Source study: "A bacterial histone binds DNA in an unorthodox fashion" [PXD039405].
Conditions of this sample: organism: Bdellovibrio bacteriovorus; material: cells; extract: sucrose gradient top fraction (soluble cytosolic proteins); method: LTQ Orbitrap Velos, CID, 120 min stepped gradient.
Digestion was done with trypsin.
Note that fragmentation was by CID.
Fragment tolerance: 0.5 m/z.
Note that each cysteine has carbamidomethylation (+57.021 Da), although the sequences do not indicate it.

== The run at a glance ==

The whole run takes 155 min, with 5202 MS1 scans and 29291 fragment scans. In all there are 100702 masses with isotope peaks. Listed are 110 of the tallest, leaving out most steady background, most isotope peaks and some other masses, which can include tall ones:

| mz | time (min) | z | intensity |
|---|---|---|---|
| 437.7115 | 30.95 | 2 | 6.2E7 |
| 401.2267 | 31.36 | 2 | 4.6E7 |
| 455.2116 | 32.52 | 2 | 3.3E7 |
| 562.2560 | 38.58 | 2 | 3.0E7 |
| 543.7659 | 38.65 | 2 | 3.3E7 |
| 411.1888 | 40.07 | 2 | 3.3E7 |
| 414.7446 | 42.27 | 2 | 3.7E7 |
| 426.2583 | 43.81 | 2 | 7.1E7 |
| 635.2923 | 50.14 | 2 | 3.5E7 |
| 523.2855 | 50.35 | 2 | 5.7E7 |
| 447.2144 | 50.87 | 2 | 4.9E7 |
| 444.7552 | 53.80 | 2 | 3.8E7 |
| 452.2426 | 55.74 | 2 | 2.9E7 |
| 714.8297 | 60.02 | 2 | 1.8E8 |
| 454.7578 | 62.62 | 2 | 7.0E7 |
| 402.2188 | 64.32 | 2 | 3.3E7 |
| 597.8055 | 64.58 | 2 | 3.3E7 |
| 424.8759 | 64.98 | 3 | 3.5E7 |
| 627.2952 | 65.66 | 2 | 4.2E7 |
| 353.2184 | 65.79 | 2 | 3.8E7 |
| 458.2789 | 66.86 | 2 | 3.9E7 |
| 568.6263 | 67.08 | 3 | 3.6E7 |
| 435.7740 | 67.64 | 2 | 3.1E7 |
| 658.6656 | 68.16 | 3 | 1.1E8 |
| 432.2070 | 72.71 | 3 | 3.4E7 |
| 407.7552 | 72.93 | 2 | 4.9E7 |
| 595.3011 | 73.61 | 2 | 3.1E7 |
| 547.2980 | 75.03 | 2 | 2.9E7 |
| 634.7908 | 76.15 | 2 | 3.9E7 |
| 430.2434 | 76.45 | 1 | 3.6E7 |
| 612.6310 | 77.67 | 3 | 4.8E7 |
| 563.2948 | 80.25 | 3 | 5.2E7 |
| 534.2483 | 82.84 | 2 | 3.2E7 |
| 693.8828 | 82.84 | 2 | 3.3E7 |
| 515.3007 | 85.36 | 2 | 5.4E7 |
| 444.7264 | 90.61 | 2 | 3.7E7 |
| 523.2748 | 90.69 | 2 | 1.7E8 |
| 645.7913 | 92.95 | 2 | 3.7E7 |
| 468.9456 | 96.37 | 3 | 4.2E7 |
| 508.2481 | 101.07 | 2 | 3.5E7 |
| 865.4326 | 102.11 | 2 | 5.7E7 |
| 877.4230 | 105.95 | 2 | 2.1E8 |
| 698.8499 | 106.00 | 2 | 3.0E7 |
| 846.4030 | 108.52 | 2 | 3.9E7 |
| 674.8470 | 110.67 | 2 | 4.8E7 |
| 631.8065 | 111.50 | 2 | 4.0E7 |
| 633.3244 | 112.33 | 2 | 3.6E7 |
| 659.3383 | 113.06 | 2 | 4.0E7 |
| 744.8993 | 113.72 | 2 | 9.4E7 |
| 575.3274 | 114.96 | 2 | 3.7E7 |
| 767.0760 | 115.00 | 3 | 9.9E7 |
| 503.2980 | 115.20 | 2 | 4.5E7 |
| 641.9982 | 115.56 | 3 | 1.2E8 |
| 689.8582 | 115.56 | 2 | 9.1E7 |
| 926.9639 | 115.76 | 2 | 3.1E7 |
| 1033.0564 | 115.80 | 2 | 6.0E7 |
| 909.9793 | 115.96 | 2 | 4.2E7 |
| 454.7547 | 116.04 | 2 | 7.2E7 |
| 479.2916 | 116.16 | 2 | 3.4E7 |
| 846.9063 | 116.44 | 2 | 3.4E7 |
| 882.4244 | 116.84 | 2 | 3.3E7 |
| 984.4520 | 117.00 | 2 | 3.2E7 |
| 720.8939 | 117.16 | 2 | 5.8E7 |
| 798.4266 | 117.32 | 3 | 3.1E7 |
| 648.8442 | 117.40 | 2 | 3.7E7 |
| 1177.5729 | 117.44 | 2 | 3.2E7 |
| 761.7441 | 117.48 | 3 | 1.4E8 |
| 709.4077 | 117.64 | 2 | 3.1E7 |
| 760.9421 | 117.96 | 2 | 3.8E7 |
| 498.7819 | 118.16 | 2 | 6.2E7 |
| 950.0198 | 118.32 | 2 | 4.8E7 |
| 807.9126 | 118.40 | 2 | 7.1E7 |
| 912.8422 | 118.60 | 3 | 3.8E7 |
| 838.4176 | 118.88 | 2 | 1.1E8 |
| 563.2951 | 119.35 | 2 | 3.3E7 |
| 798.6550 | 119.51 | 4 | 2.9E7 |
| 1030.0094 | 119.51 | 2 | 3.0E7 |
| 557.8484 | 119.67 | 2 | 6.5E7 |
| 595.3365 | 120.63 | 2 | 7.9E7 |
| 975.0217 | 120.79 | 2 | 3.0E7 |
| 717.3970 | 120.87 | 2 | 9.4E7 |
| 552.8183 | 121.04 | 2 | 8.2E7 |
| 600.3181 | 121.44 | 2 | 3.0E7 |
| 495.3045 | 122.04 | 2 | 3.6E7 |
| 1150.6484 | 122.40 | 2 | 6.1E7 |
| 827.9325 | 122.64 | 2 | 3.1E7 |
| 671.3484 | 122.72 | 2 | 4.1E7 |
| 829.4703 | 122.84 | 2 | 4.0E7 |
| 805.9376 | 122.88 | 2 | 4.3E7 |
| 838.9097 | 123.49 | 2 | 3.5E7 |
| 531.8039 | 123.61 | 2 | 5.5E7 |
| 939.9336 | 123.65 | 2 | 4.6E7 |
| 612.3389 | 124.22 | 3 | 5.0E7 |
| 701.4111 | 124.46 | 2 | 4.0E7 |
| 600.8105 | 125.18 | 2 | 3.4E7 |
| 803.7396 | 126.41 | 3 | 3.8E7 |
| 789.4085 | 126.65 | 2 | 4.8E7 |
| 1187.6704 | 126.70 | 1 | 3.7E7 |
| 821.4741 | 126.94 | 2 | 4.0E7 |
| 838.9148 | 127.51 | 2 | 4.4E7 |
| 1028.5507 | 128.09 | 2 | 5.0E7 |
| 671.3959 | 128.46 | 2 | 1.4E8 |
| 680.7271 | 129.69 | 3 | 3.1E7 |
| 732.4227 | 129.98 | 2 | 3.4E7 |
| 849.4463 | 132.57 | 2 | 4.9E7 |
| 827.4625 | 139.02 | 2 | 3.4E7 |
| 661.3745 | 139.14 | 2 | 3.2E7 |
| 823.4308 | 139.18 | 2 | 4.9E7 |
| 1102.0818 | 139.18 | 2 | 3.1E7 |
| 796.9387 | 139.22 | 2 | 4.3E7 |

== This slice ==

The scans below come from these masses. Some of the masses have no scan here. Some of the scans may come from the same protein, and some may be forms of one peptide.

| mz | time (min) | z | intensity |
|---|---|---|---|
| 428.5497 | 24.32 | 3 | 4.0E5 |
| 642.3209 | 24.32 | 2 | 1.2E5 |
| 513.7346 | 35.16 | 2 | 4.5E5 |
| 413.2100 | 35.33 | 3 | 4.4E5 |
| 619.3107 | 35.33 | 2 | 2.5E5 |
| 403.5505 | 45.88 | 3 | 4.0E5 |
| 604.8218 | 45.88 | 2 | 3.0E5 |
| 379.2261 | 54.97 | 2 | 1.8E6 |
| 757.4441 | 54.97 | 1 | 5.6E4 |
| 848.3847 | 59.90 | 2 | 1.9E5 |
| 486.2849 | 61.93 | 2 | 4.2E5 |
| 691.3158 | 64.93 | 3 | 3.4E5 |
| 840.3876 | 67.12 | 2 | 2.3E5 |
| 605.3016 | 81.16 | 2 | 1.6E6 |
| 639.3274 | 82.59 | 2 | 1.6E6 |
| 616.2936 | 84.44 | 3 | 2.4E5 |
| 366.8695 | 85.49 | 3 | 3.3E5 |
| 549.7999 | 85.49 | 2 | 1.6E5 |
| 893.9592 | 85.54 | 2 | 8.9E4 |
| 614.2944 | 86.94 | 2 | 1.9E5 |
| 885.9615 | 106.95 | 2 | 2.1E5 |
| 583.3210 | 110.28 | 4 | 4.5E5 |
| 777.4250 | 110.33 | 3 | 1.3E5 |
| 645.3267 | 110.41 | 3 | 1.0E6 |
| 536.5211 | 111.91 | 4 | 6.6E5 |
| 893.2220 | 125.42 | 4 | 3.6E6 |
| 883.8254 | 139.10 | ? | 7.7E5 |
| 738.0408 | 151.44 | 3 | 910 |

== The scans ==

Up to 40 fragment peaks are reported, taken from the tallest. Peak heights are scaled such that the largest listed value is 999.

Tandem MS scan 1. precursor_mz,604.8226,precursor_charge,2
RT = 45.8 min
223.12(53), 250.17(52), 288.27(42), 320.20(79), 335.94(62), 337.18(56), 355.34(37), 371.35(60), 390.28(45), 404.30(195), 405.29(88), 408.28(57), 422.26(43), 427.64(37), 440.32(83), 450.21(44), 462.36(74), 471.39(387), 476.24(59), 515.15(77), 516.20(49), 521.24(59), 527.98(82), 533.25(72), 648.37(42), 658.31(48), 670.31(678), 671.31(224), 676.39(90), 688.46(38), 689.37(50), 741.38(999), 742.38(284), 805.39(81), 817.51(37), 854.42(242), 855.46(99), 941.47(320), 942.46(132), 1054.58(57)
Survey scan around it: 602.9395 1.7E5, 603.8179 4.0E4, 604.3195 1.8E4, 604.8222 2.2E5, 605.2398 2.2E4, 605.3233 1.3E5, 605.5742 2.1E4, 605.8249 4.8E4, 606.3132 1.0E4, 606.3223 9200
Interpreted peaks: y3 +TQR (404.30); y4 +E (533.25); y5 +H (670.31); y6 +A (741.38); y6++ (371.35); y7 +I (854.42); y7++ (427.64); y8 +S (941.47); y8++ (471.39); y9 +L (1054.58); y9++ (527.98); b7 (676.39); b8 +E (805.39); y4-H2O (515.15); b3-H2O (250.17); b5-H2O (450.21); b6-H2O (521.24); b7-H2O (658.31); a5 (440.32); a7 (648.37); y5 isotope (671.31); y6 isotope (742.38); y7 isotope (855.46); y8 isotope (942.46)
Ranked matches:
* GPLSIAHETQR (99%)

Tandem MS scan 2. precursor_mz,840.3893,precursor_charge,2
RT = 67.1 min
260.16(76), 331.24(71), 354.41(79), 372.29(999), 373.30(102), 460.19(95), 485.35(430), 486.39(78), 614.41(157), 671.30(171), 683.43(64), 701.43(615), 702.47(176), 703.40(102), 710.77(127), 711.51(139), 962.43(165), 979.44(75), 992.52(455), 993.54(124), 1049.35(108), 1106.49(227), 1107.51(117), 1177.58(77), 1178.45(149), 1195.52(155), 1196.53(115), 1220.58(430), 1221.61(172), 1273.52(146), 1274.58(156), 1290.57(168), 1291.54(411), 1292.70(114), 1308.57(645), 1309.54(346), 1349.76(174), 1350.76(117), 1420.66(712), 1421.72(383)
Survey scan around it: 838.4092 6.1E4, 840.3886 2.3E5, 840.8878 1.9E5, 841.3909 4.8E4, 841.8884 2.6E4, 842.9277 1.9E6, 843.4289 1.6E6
Interpreted peaks: y3 +PQK (372.29); y4 +L (485.35); y5 +E (614.41); y6 +S (701.43); y8 +YQ (992.52); y9 +N (1106.49); y10 +N (1220.58); y11 +E (1349.76); y12 +A (1420.66); y12++ (710.77); b2 +MQ (260.16); b3 +A (331.24); b4 +E (460.19); b8 (979.44); b10 +SE (1195.52); b11 +L (1308.57); y3-H2O (354.41); y6-H2O (683.43); b6-NH3 (671.30); b8-NH3 (962.43); b9-NH3 (1049.35); b10-H2O (1177.58); b10-NH3 (1178.45); b11-H2O (1290.57); b11-NH3 (1291.54); y3 isotope (373.30); y4 isotope (486.39); y6 isotope (702.47); y8 isotope (993.54); y9 isotope (1107.51); b10 isotope (1196.53); y10 isotope (1221.61); b11-NH3 isotope (1292.70); b11 isotope (1309.54); y11 isotope (1350.76); y12 isotope (1421.72)
Ranked matches:
* MQAENNYQSELPQK (70%)
* MQAENNYQSEIPQK (25%)
The I/L forms fit the peaks equally well.

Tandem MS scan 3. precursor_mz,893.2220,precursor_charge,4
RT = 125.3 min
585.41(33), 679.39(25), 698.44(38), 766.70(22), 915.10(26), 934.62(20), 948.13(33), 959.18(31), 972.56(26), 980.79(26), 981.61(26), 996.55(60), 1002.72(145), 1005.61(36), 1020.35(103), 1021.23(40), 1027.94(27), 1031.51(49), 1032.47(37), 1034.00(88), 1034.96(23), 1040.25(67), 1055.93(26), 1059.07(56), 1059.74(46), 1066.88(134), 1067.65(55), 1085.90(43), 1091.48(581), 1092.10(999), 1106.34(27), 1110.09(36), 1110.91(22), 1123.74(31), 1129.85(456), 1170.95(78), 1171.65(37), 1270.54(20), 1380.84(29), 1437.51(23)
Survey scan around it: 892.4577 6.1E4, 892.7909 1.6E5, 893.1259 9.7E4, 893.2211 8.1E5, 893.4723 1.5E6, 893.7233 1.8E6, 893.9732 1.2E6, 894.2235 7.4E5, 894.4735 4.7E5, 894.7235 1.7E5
Interpreted peaks: -
Ranked matches: no confident match

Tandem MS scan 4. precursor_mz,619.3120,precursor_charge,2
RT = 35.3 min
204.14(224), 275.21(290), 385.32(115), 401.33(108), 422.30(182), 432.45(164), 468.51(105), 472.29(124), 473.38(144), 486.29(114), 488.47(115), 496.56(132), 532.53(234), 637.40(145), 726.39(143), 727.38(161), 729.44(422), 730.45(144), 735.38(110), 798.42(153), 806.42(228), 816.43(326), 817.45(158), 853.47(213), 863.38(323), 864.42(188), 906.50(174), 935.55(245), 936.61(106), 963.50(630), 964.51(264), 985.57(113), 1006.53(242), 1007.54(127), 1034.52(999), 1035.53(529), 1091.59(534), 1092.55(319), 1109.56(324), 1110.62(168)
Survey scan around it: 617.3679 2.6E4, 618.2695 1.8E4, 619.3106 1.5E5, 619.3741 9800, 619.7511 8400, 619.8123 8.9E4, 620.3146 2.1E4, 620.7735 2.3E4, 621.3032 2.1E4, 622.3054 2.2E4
Interpreted peaks: y2 +GK (204.14); y3 +A (275.21); y4 +F (422.30); y6 +QS (637.40); y8 +SE (853.47); b3 +IDR (385.32); b4 +S (472.29); b6 +EQ (729.44); b7 +S (816.43); b8 +F (963.50); b9 +A (1034.52); b10 +G (1091.59); b7-H2O (798.42); a8 (935.55); a9 (1006.53); b6 isotope (730.45); b7 isotope (817.45); b8 isotope (964.51); b9 isotope (1035.53); b10 isotope (1092.55)
Ranked matches:
* IDRSEQSFAGK (99%)

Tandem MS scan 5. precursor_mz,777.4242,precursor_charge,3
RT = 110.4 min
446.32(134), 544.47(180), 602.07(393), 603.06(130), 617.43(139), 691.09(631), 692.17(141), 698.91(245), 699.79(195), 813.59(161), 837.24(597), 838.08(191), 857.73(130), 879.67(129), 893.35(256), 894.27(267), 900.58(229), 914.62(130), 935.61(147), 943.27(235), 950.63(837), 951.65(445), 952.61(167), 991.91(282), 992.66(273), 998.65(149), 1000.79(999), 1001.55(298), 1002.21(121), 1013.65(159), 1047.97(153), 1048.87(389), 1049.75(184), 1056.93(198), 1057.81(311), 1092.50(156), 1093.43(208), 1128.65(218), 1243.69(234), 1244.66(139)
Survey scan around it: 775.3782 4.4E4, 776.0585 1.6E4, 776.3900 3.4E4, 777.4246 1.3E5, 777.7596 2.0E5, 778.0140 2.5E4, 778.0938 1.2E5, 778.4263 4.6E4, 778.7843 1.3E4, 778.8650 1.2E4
Interpreted peaks: y4 (446.32); y8 (900.58); y9 +L (1013.65); y10 +D (1128.65); y11 +D (1243.69); y12++ +H (691.09); y15++ +PVH (857.73); y16++ +R (935.61); y18++ +II (1048.87); b5 (617.43); b7 +PV (813.59); b8 +H (950.63); b9++ +H (544.47); b10++ +D (602.07); b14++ (837.24); b16++ +LV (943.27); b17++ +D (1000.79); b19++ +LA (1092.50); b8 isotope (951.65); y11 isotope (1244.66)
Ranked matches:
* SFIIRPVHHDDLNQLVDLAK (99%)

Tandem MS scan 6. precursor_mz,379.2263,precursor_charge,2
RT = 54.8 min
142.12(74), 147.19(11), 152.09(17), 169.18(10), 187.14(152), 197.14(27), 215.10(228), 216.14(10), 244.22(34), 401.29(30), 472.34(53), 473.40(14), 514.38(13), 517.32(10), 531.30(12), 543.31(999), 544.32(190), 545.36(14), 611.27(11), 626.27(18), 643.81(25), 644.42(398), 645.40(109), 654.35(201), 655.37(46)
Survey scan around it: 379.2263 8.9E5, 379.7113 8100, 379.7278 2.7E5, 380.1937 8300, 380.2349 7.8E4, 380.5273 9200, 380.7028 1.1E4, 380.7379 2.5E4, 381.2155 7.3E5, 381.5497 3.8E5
Interpreted peaks: y1 +K (147.19); y2 +P (244.22); y4 +DL (472.34); y5 +A (543.31); y6 +T (644.42); b2 +IT (215.10); b4 +AD (401.29); b5 +L (514.38); b2-H2O (197.14); a2 (187.14); y4 isotope (473.40); y5 isotope (544.32); y6 isotope (645.40)
Ranked matches:
* ITADLPK (99%)

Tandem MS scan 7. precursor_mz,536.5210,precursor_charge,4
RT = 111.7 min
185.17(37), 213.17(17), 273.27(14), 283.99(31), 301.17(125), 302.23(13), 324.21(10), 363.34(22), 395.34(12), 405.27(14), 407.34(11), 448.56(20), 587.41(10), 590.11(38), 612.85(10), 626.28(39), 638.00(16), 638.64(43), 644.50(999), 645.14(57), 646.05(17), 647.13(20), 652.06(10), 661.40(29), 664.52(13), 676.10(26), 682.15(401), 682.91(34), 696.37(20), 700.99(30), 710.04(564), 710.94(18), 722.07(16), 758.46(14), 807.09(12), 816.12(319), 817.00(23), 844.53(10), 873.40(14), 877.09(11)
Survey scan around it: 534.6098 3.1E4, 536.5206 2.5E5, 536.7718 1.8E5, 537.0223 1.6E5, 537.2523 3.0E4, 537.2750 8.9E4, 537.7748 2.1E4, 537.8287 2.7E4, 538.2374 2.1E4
Interpreted peaks: y11++ (661.40); y12++ +P (710.04); y14++ +PD (816.12); y15+++ +H (590.11); y16+++ +Y (644.50); y17+++ +L (682.15); b6++ (363.34); y12-H2O++ (700.99); a2 (185.17)
Ranked matches:
* VLYHPDPPTIHDFYGFPK (99%)

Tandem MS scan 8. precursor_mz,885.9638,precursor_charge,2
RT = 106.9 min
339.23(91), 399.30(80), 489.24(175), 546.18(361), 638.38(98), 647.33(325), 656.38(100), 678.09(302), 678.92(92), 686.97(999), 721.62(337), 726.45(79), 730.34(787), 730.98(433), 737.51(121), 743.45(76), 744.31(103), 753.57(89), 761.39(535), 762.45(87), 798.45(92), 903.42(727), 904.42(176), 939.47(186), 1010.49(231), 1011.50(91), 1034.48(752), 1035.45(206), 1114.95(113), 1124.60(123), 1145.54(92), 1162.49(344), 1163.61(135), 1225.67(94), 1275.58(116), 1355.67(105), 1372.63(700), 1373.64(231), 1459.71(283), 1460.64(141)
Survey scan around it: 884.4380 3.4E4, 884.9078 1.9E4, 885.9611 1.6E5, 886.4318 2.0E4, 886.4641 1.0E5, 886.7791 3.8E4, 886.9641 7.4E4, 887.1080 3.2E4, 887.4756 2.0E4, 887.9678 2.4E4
Interpreted peaks: y4 (489.24); y5 +G (546.18); y6 +T (647.33); y7 +N (761.39); y9 +AA (903.42); y10 +M (1034.48); y11 +Q (1162.49); y12 +L (1275.58); y12++ (638.38); y13 +P (1372.63); y13++ (686.97); y14 +S (1459.71); y14++ (730.34); b4 (399.30); b7 +PLQ (737.51); b9 +MA (939.47); b10 +A (1010.49); b11 +N (1124.60); b12 +T (1225.67); y7-H2O (743.45); y7-NH3 (744.31); y11-NH3 (1145.54); y13-NH3 (1355.67); y7 isotope (762.45); y9 isotope (904.42); b10 isotope (1011.50); y10 isotope (1035.45); y11 isotope (1163.61); y13 isotope (1373.64); y14 isotope (1460.64)
Ranked matches:
* VIVSPLQMAANTGGQER (99%)

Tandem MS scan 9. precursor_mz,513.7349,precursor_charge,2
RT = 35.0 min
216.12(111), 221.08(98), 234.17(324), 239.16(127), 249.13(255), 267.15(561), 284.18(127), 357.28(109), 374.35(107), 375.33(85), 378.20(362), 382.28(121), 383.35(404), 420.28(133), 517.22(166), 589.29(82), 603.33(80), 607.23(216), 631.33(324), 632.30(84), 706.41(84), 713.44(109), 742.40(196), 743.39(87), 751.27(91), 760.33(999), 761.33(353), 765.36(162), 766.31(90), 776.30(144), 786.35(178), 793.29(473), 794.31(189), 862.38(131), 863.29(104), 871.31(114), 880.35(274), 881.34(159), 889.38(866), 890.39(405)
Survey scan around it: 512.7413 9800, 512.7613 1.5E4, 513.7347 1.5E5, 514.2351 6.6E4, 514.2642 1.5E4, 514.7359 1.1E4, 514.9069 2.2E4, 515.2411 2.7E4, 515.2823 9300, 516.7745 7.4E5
Interpreted peaks: y2 +SK (234.17); y3 +W (420.28); y4 +P (517.22); y5 +N (631.33); y6 +E (760.33); y7 +E (889.38); b2 +HE (267.15); b5 +ENP (607.23); b6 +W (793.29); b7 +S (880.35); y2-H2O (216.12); b2-H2O (249.13); b3-H2O (378.20); b5-H2O (589.29); b6-NH3 (776.30); b7-H2O (862.38); a2 (239.16); a6 (765.36); y5 isotope (632.30); y6 isotope (761.33); b6 isotope (794.31); b7 isotope (881.34); y7 isotope (890.39)
Ranked matches:
* HEENPWSK (99%)

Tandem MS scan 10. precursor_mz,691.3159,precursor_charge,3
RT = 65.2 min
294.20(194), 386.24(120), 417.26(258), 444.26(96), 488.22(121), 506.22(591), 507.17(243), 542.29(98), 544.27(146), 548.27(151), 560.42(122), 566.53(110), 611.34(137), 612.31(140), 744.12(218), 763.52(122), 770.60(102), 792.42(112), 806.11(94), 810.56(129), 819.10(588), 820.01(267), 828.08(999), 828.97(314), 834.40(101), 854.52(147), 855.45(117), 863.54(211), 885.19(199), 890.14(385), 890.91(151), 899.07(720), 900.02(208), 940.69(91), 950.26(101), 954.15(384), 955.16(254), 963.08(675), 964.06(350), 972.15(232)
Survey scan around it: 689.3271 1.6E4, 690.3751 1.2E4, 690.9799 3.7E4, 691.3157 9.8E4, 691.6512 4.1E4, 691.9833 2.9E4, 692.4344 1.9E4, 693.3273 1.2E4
Interpreted peaks: -
Ranked matches: no confident match

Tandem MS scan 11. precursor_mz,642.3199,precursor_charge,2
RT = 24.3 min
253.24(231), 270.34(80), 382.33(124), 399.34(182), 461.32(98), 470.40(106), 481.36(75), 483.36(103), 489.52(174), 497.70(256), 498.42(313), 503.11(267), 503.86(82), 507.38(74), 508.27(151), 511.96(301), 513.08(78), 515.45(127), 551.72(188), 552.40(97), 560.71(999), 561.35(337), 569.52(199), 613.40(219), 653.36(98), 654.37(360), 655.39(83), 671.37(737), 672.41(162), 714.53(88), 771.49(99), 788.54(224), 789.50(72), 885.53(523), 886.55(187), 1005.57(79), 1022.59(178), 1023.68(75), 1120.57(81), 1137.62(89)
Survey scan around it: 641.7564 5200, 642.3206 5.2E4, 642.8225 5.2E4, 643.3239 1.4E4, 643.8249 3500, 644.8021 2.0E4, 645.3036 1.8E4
Interpreted peaks: y6 (671.37); y8 +VD (885.53); b2 +IR (270.34); b4 +EV (498.42); b5 +D (613.40); b6 +T (714.53); b7 +G (771.49); b9 +NH (1022.59); b9++ (511.96); b10 +D (1137.62); b10++ (569.52); y5-H2O (552.40); y6-H2O (653.36); y6-NH3 (654.37); b2-NH3 (253.24); b3-NH3 (382.33); b4-NH3 (481.36); b9-NH3 (1005.57); b10-NH3 (1120.57); a4 (470.40); b3 or y3 (399.34); y6-NH3 isotope (655.39); y6 isotope (672.41); y8 isotope (886.55); b9 isotope (1023.68)
Ranked matches:
* IREVDTGNHDK (99%)

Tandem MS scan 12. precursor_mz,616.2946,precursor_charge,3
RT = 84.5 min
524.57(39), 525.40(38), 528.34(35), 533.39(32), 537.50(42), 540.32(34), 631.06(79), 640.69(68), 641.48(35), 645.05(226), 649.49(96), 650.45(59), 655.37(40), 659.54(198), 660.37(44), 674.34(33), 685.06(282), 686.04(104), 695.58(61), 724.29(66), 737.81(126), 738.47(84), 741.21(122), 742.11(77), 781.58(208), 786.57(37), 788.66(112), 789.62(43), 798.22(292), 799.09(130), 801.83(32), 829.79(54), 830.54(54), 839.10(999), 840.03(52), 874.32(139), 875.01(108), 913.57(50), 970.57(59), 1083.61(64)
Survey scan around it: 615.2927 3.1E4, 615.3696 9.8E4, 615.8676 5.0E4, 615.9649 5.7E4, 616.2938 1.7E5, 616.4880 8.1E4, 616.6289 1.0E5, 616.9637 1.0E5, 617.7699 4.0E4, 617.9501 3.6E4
Interpreted peaks: y6 (655.37); y12++ (645.05); y13++ +W (737.81); y14++ +S (781.58); y15++ +D (839.10); y16++ +A (874.32)
Ranked matches:
* VADSWGYQTALDAQHGK (90%)

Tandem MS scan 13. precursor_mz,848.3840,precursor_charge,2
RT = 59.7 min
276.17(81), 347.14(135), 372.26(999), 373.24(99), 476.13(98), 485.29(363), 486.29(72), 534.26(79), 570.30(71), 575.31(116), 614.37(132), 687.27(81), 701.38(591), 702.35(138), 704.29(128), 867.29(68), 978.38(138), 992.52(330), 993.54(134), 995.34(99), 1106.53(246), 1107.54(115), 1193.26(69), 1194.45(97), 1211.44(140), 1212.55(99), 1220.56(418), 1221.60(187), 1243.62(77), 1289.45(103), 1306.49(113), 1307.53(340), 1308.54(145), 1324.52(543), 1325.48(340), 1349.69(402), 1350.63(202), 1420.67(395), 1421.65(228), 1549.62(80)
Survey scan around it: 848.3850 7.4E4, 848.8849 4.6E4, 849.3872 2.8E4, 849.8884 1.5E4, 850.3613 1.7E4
Interpreted peaks: y3 +PQK (372.26); y4 +L (485.29); y5 +E (614.37); y6 +S (701.38); y8 +YQ (992.52); y9 +N (1106.53); y10 +N (1220.56); y11 +E (1349.69); y12 +A (1420.67); b2 +M(ox)Q (276.17); b3 +A (347.14); b4 +E (476.13); b6 +NN (704.29); b7 +Y (867.29); b8 +Q (995.34); b10 +SE (1211.44); b11 +L (1324.52); b12 +P (1421.65); b13 +Q (1549.62); b6-NH3 (687.27); b8-NH3 (978.38); b10-H2O (1193.26); b10-NH3 (1194.45); b11-H2O (1306.49); b11-NH3 (1307.53); y3 isotope (373.24); y4 isotope (486.29); y6 isotope (702.35); y8 isotope (993.54); y9 isotope (1107.54); b10 isotope (1212.55); y10 isotope (1221.60); b11-NH3 isotope (1308.54); b11 isotope (1325.48); y11 isotope (1350.63)
Ranked matches:
* M(ox)QAENNYQSELPQK (70%)
* M(ox)QAENNYQSEIPQK (25%)
The I/L forms fit the peaks equally well.

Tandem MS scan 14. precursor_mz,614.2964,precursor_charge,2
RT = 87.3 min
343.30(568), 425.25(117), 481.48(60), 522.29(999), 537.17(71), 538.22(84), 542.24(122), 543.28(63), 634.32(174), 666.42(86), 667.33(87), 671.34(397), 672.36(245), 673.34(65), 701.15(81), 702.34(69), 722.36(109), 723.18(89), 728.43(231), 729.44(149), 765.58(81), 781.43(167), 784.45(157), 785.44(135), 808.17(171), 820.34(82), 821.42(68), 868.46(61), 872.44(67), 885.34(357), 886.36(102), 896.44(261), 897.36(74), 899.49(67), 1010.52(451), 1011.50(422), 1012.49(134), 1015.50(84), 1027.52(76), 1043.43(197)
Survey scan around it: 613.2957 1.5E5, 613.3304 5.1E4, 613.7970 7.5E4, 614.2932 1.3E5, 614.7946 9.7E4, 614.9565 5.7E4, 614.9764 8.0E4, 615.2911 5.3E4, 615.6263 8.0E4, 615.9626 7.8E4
Interpreted peaks: y3 +PAR (343.30); y5 +QY (634.32); y6 +M(ox) (781.43); y7 +D (896.44); y8 +F (1043.43); y8++ (522.29); b6 (722.36); b7 +Y (885.34); b7-NH3 (868.46); b7 isotope (886.36); y7 isotope (897.36)
Ranked matches:
* ALFDM(ox)QYPAR (99%)

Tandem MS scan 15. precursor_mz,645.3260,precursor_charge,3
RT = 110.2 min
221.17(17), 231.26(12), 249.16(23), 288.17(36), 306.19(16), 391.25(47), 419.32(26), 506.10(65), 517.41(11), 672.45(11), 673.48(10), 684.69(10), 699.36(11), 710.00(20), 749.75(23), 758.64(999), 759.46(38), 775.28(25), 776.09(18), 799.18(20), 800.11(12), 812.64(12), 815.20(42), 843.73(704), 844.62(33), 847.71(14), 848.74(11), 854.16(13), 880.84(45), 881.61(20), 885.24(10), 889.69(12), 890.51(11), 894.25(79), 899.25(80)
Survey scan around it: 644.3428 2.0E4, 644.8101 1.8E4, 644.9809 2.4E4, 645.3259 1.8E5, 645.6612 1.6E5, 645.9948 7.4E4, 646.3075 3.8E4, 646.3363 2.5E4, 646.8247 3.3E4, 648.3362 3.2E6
Interpreted peaks: y13++ (758.64); y13+++ (506.10); y14++ +L (815.20); y15++ +G (843.73); y16++ +T (894.25); b2 +FT (249.16); b4 +GL (419.32); b3-H2O (288.17); a4 (391.25)
Ranked matches:
* FTGLPYQEADLLSQSHK (90%)

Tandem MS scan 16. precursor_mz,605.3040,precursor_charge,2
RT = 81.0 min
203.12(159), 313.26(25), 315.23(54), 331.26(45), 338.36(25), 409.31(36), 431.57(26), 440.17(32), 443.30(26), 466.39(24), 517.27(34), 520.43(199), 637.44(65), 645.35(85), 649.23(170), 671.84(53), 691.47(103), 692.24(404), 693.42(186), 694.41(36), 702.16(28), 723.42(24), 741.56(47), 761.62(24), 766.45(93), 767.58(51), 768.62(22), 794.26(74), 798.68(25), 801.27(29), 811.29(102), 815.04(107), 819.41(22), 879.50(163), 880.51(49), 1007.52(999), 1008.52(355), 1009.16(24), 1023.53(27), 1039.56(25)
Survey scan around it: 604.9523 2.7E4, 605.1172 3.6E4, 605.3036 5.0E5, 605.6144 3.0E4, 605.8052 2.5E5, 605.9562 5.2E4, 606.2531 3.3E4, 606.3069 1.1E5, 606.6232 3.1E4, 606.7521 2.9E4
Interpreted peaks: y2 +YR (338.36); y3 +A (409.31); y5 +EV (637.44); y6 +E (766.45); y7 +L (879.50); y8 +C (1039.56); y8++ (520.43); b3 +VAC (331.26); b3-H2O (313.26); a9 (1007.52); y6 isotope (767.58); y7 isotope (880.51)
Ranked matches:
* VACLEEVAYR (90%)

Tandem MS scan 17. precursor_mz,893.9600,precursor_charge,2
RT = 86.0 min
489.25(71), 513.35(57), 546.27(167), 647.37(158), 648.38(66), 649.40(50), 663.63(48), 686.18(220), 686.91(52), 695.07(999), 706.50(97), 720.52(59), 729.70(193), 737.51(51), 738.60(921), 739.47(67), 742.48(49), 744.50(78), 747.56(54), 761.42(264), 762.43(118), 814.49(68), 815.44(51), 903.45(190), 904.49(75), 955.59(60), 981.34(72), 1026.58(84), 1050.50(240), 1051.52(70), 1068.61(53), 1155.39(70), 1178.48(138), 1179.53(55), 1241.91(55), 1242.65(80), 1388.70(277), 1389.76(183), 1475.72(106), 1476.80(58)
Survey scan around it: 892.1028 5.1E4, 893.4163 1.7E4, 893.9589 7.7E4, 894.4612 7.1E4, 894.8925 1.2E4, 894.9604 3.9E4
Relative to scan 8, the neutral mass is about 15.99 Da heavier. Shared peaks include that scan's b7, y4, y5, y6, y7 and y9. Shifted by that mass: scan 8's b9 to 955.59, b10 to 1026.58, y10 to 1050.50, y11 to 1178.48, y13 to 1388.70.
Interpreted peaks: y4 (489.25); y5 +G (546.27); y6 +T (647.37); y7 +N (761.42); y9 +AA (903.45); y10 +M(ox) (1050.50); y11 +Q (1178.48); y13 +PL (1388.70); y13++ (695.07); y14 +S (1475.72); y14++ (738.60); b7 (737.51); b9 +M(ox)A (955.59); b10 +A (1026.58); y7-NH3 (744.50); y8-H2O (814.49); b7-NH3 (720.52); y6 isotope (648.38); y7 isotope (762.43); y9 isotope (904.49); y10 isotope (1051.52); y11 isotope (1179.53); y13 isotope (1389.76); y14 isotope (1476.80)
Ranked matches:
* VIVSPLQM(ox)AANTGGQER (99%)

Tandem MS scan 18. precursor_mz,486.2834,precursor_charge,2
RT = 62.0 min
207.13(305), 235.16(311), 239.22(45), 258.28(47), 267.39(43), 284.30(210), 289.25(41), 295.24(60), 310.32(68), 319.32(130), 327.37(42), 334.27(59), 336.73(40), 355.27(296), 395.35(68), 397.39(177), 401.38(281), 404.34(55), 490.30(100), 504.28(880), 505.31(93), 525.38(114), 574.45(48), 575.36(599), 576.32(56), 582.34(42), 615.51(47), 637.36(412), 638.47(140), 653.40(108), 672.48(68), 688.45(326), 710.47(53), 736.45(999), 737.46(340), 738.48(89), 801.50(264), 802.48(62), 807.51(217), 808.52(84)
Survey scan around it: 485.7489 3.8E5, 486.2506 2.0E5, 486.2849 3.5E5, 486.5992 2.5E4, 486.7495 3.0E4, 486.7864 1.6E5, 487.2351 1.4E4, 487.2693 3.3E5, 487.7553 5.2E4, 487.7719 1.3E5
Interpreted peaks: y3 +GSR (319.32); y6 +GGA (504.28); y7 +A (575.36); y8 +L (688.45); y9 +I (801.50); y9++ (401.38); b3 +GII (284.30); b4 +L (397.39); b6 +AG (525.38); b7 +G (582.34); b8 +A (653.40); b9 +G (710.47); y6 isotope (505.31); y7 isotope (576.32); y9 isotope (802.48)
Ranked matches:
* GIILAGGAGSR (99%)

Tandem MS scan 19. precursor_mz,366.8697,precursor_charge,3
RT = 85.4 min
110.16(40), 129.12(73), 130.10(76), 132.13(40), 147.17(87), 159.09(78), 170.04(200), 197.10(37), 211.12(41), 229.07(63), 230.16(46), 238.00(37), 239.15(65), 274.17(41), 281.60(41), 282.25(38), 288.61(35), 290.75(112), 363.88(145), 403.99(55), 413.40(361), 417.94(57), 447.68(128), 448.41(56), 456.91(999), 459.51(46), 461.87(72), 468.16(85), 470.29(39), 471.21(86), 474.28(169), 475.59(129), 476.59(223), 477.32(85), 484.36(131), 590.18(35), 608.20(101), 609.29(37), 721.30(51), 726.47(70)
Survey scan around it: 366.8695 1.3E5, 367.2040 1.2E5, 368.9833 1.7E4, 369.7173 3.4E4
Interpreted peaks: y1 +K (147.17); y4 +LIT (474.28); y4++ (238.00); y6 +DH (726.47); y6++ (363.88); y7++ +V (413.40); y8++ +S (456.91); b2 +WS (274.17); b8++ (476.59); y1-H2O (129.12); y1-NH3 (130.10); b4-H2O (470.29); imm H (110.16)
Ranked matches:
* WSVDHLITK (99%)

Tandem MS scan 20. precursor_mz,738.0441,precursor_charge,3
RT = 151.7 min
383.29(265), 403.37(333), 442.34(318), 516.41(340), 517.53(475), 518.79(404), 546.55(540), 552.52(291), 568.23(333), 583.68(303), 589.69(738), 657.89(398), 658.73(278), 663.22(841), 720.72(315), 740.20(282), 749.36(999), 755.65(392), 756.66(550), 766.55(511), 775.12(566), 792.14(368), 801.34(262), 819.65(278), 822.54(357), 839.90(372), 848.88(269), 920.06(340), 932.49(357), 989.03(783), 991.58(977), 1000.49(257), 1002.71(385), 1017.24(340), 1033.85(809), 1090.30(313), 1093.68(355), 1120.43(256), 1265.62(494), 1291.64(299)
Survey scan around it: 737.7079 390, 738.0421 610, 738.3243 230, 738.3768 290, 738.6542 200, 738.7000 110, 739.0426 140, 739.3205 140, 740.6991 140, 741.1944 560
Interpreted peaks: -
Ranked matches: unidentified

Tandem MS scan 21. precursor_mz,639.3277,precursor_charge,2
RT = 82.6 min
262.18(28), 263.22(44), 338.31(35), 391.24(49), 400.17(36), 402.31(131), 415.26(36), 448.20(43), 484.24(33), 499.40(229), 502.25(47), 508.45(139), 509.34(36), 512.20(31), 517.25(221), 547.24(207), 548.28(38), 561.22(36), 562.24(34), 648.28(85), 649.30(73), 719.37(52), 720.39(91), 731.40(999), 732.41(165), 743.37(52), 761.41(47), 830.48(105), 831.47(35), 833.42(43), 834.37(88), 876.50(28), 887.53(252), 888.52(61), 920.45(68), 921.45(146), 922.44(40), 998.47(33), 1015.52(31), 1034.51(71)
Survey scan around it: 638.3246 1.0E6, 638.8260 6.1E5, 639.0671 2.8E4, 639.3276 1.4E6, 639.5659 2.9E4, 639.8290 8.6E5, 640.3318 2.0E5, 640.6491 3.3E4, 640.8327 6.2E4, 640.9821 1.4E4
Interpreted peaks: y3 +QVR (402.31); y4 +D (517.25); y6 +TI (731.40); y7 +V (830.48); y8 +G (887.53); y9 +Q (1015.52); y9++ (508.45); b2 +FD (263.22); b3 +Q (391.24); b4 +G (448.20); b5 +V (547.24); b6 +T (648.28); b7 +I (761.41); b8 +D (876.50); y9-NH3 (998.47); b7-H2O (743.37); y9-H2O++ or y4-H2O (499.40); b5 isotope (548.28); y6 isotope (732.41); y7 isotope (831.47); y8 isotope (888.52)
Ranked matches:
* FDQGVTIDQVR (99%)

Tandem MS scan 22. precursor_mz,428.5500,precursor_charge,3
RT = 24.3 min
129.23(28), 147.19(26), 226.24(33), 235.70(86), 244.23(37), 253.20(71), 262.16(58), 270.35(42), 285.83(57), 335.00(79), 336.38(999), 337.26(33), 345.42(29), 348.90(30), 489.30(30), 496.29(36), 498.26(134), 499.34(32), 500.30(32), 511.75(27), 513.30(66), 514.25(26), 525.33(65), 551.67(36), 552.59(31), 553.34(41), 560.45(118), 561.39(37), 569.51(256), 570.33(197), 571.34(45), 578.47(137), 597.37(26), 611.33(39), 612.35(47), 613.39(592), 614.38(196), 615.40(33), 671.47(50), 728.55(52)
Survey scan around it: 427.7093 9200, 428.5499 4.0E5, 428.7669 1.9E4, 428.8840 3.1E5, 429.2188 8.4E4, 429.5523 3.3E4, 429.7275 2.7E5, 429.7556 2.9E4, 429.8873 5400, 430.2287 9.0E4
The same neutral mass as scan 11, in a different charge state and at about the same time. Shared peaks include that scan's b2, b4, b5, b10++ and y6.
Interpreted peaks: y1 +K (147.19); y2 +D (262.16); y4 +NH (513.30); y5++ +G (285.83); y6 +T (671.47); y6++ (336.38); b2 +IR (270.35); b4 +EV (498.26); b5 +D (613.39); b10++ (569.51); y2-H2O (244.23); y4-NH3 (496.29); y5-NH3 (553.34); b2-NH3 (253.20); b10-H2O++ (560.45); b4 isotope (499.34); y4 isotope (514.25); b5 isotope (614.38)
Ranked matches:
* IREVDTGNHDK (99%)

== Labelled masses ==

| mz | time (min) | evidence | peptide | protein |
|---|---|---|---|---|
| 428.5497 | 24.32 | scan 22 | IREVDTGNHDK | secF |
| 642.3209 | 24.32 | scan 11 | IREVDTGNHDK | secF |
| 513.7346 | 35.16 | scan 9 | HEENPWSK | (2Fe-2S) ferredoxin domain-containing protein (Q6MQC5) |
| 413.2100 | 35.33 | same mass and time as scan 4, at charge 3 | IDRSEQSFAGK | astA |
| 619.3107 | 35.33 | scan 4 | IDRSEQSFAGK | astA |
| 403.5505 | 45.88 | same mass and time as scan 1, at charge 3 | GPLSIAHETQR | ygiD |
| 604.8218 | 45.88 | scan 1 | GPLSIAHETQR | ygiD |
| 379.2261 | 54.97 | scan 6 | ITADLPK | rfbA |
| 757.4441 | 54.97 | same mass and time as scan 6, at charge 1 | ITADLPK | rfbA |
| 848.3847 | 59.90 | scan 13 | M(ox)QAENNYQSELPQK (I or L uncertain) | PhoD-like phosphatase metallophosphatase domain-containing protein (Q6MKK4) |
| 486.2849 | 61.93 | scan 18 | GIILAGGAGSR | rfbA |
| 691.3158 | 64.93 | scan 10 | unassigned | - |
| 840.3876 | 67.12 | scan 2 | MQAENNYQSELPQK (I or L uncertain) | PhoD-like phosphatase metallophosphatase domain-containing protein (Q6MKK4) |
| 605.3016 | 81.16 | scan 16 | VACLEEVAYR | rfbA |
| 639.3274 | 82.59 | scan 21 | FDQGVTIDQVR | secF |
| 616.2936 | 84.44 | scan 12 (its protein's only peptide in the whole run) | VADSWGYQTALDAQHGK | Subtilisin like serine protease (Q6MK66) (rests on one peptide) |
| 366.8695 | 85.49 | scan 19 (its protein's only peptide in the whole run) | WSVDHLITK | doxD (rests on one peptide) |
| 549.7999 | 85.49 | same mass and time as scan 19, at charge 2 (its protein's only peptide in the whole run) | WSVDHLITK | doxD (rests on one peptide) |
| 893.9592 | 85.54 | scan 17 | VIVSPLQM(ox)AANTGGQER | PhoD-like phosphatase metallophosphatase domain-containing protein (Q6MKK4) |
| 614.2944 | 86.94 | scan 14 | ALFDM(ox)QYPAR | ygiD |
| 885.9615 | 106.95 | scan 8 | VIVSPLQMAANTGGQER | PhoD-like phosphatase metallophosphatase domain-containing protein (Q6MKK4) |
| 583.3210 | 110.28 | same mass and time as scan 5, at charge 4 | SFIIRPVHHDDLNQLVDLAK | astA |
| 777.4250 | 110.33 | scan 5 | SFIIRPVHHDDLNQLVDLAK | astA |
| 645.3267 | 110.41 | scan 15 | FTGLPYQEADLLSQSHK | astA |
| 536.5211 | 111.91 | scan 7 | VLYHPDPPTIHDFYGFPK | ygiD |
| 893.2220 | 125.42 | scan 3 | unassigned | - |
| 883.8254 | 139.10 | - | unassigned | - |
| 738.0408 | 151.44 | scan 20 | unassigned | - |

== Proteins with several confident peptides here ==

- Scans 1, 7 and 14: 3 peptides of YgiD protein (ygiD, Q6MP60). These scans cover residues 54-92 of its 256 residues.
- Scans 2, 8, 13 and 17: 2 peptides of PhoD-like phosphatase metallophosphatase domain-containing protein (Bd2384, Q6MKK4). These scans cover residues 40-53 and 242-258 of its 367 residues.
- Scans 4, 5 and 15: 3 peptides of Arginine N-succinyltransferase (astA, Q6MRF7). These scans cover residues 2-21, 39-49 and 185-201 of its 342 residues.
- Scans 6, 16 and 18: 3 peptides of Glucose-1-phosphate thymidylyltransferase (rfbA, Q6MLY3). These scans cover residues 3-13, 253-262 and 274-280 of its 295 residues.
- Scans 11, 21 and 22: 2 peptides of Protein-export membrane protein SecF (secF, Q6MKZ3). These scans cover residues 57-67 and 223-233 of its 312 residues.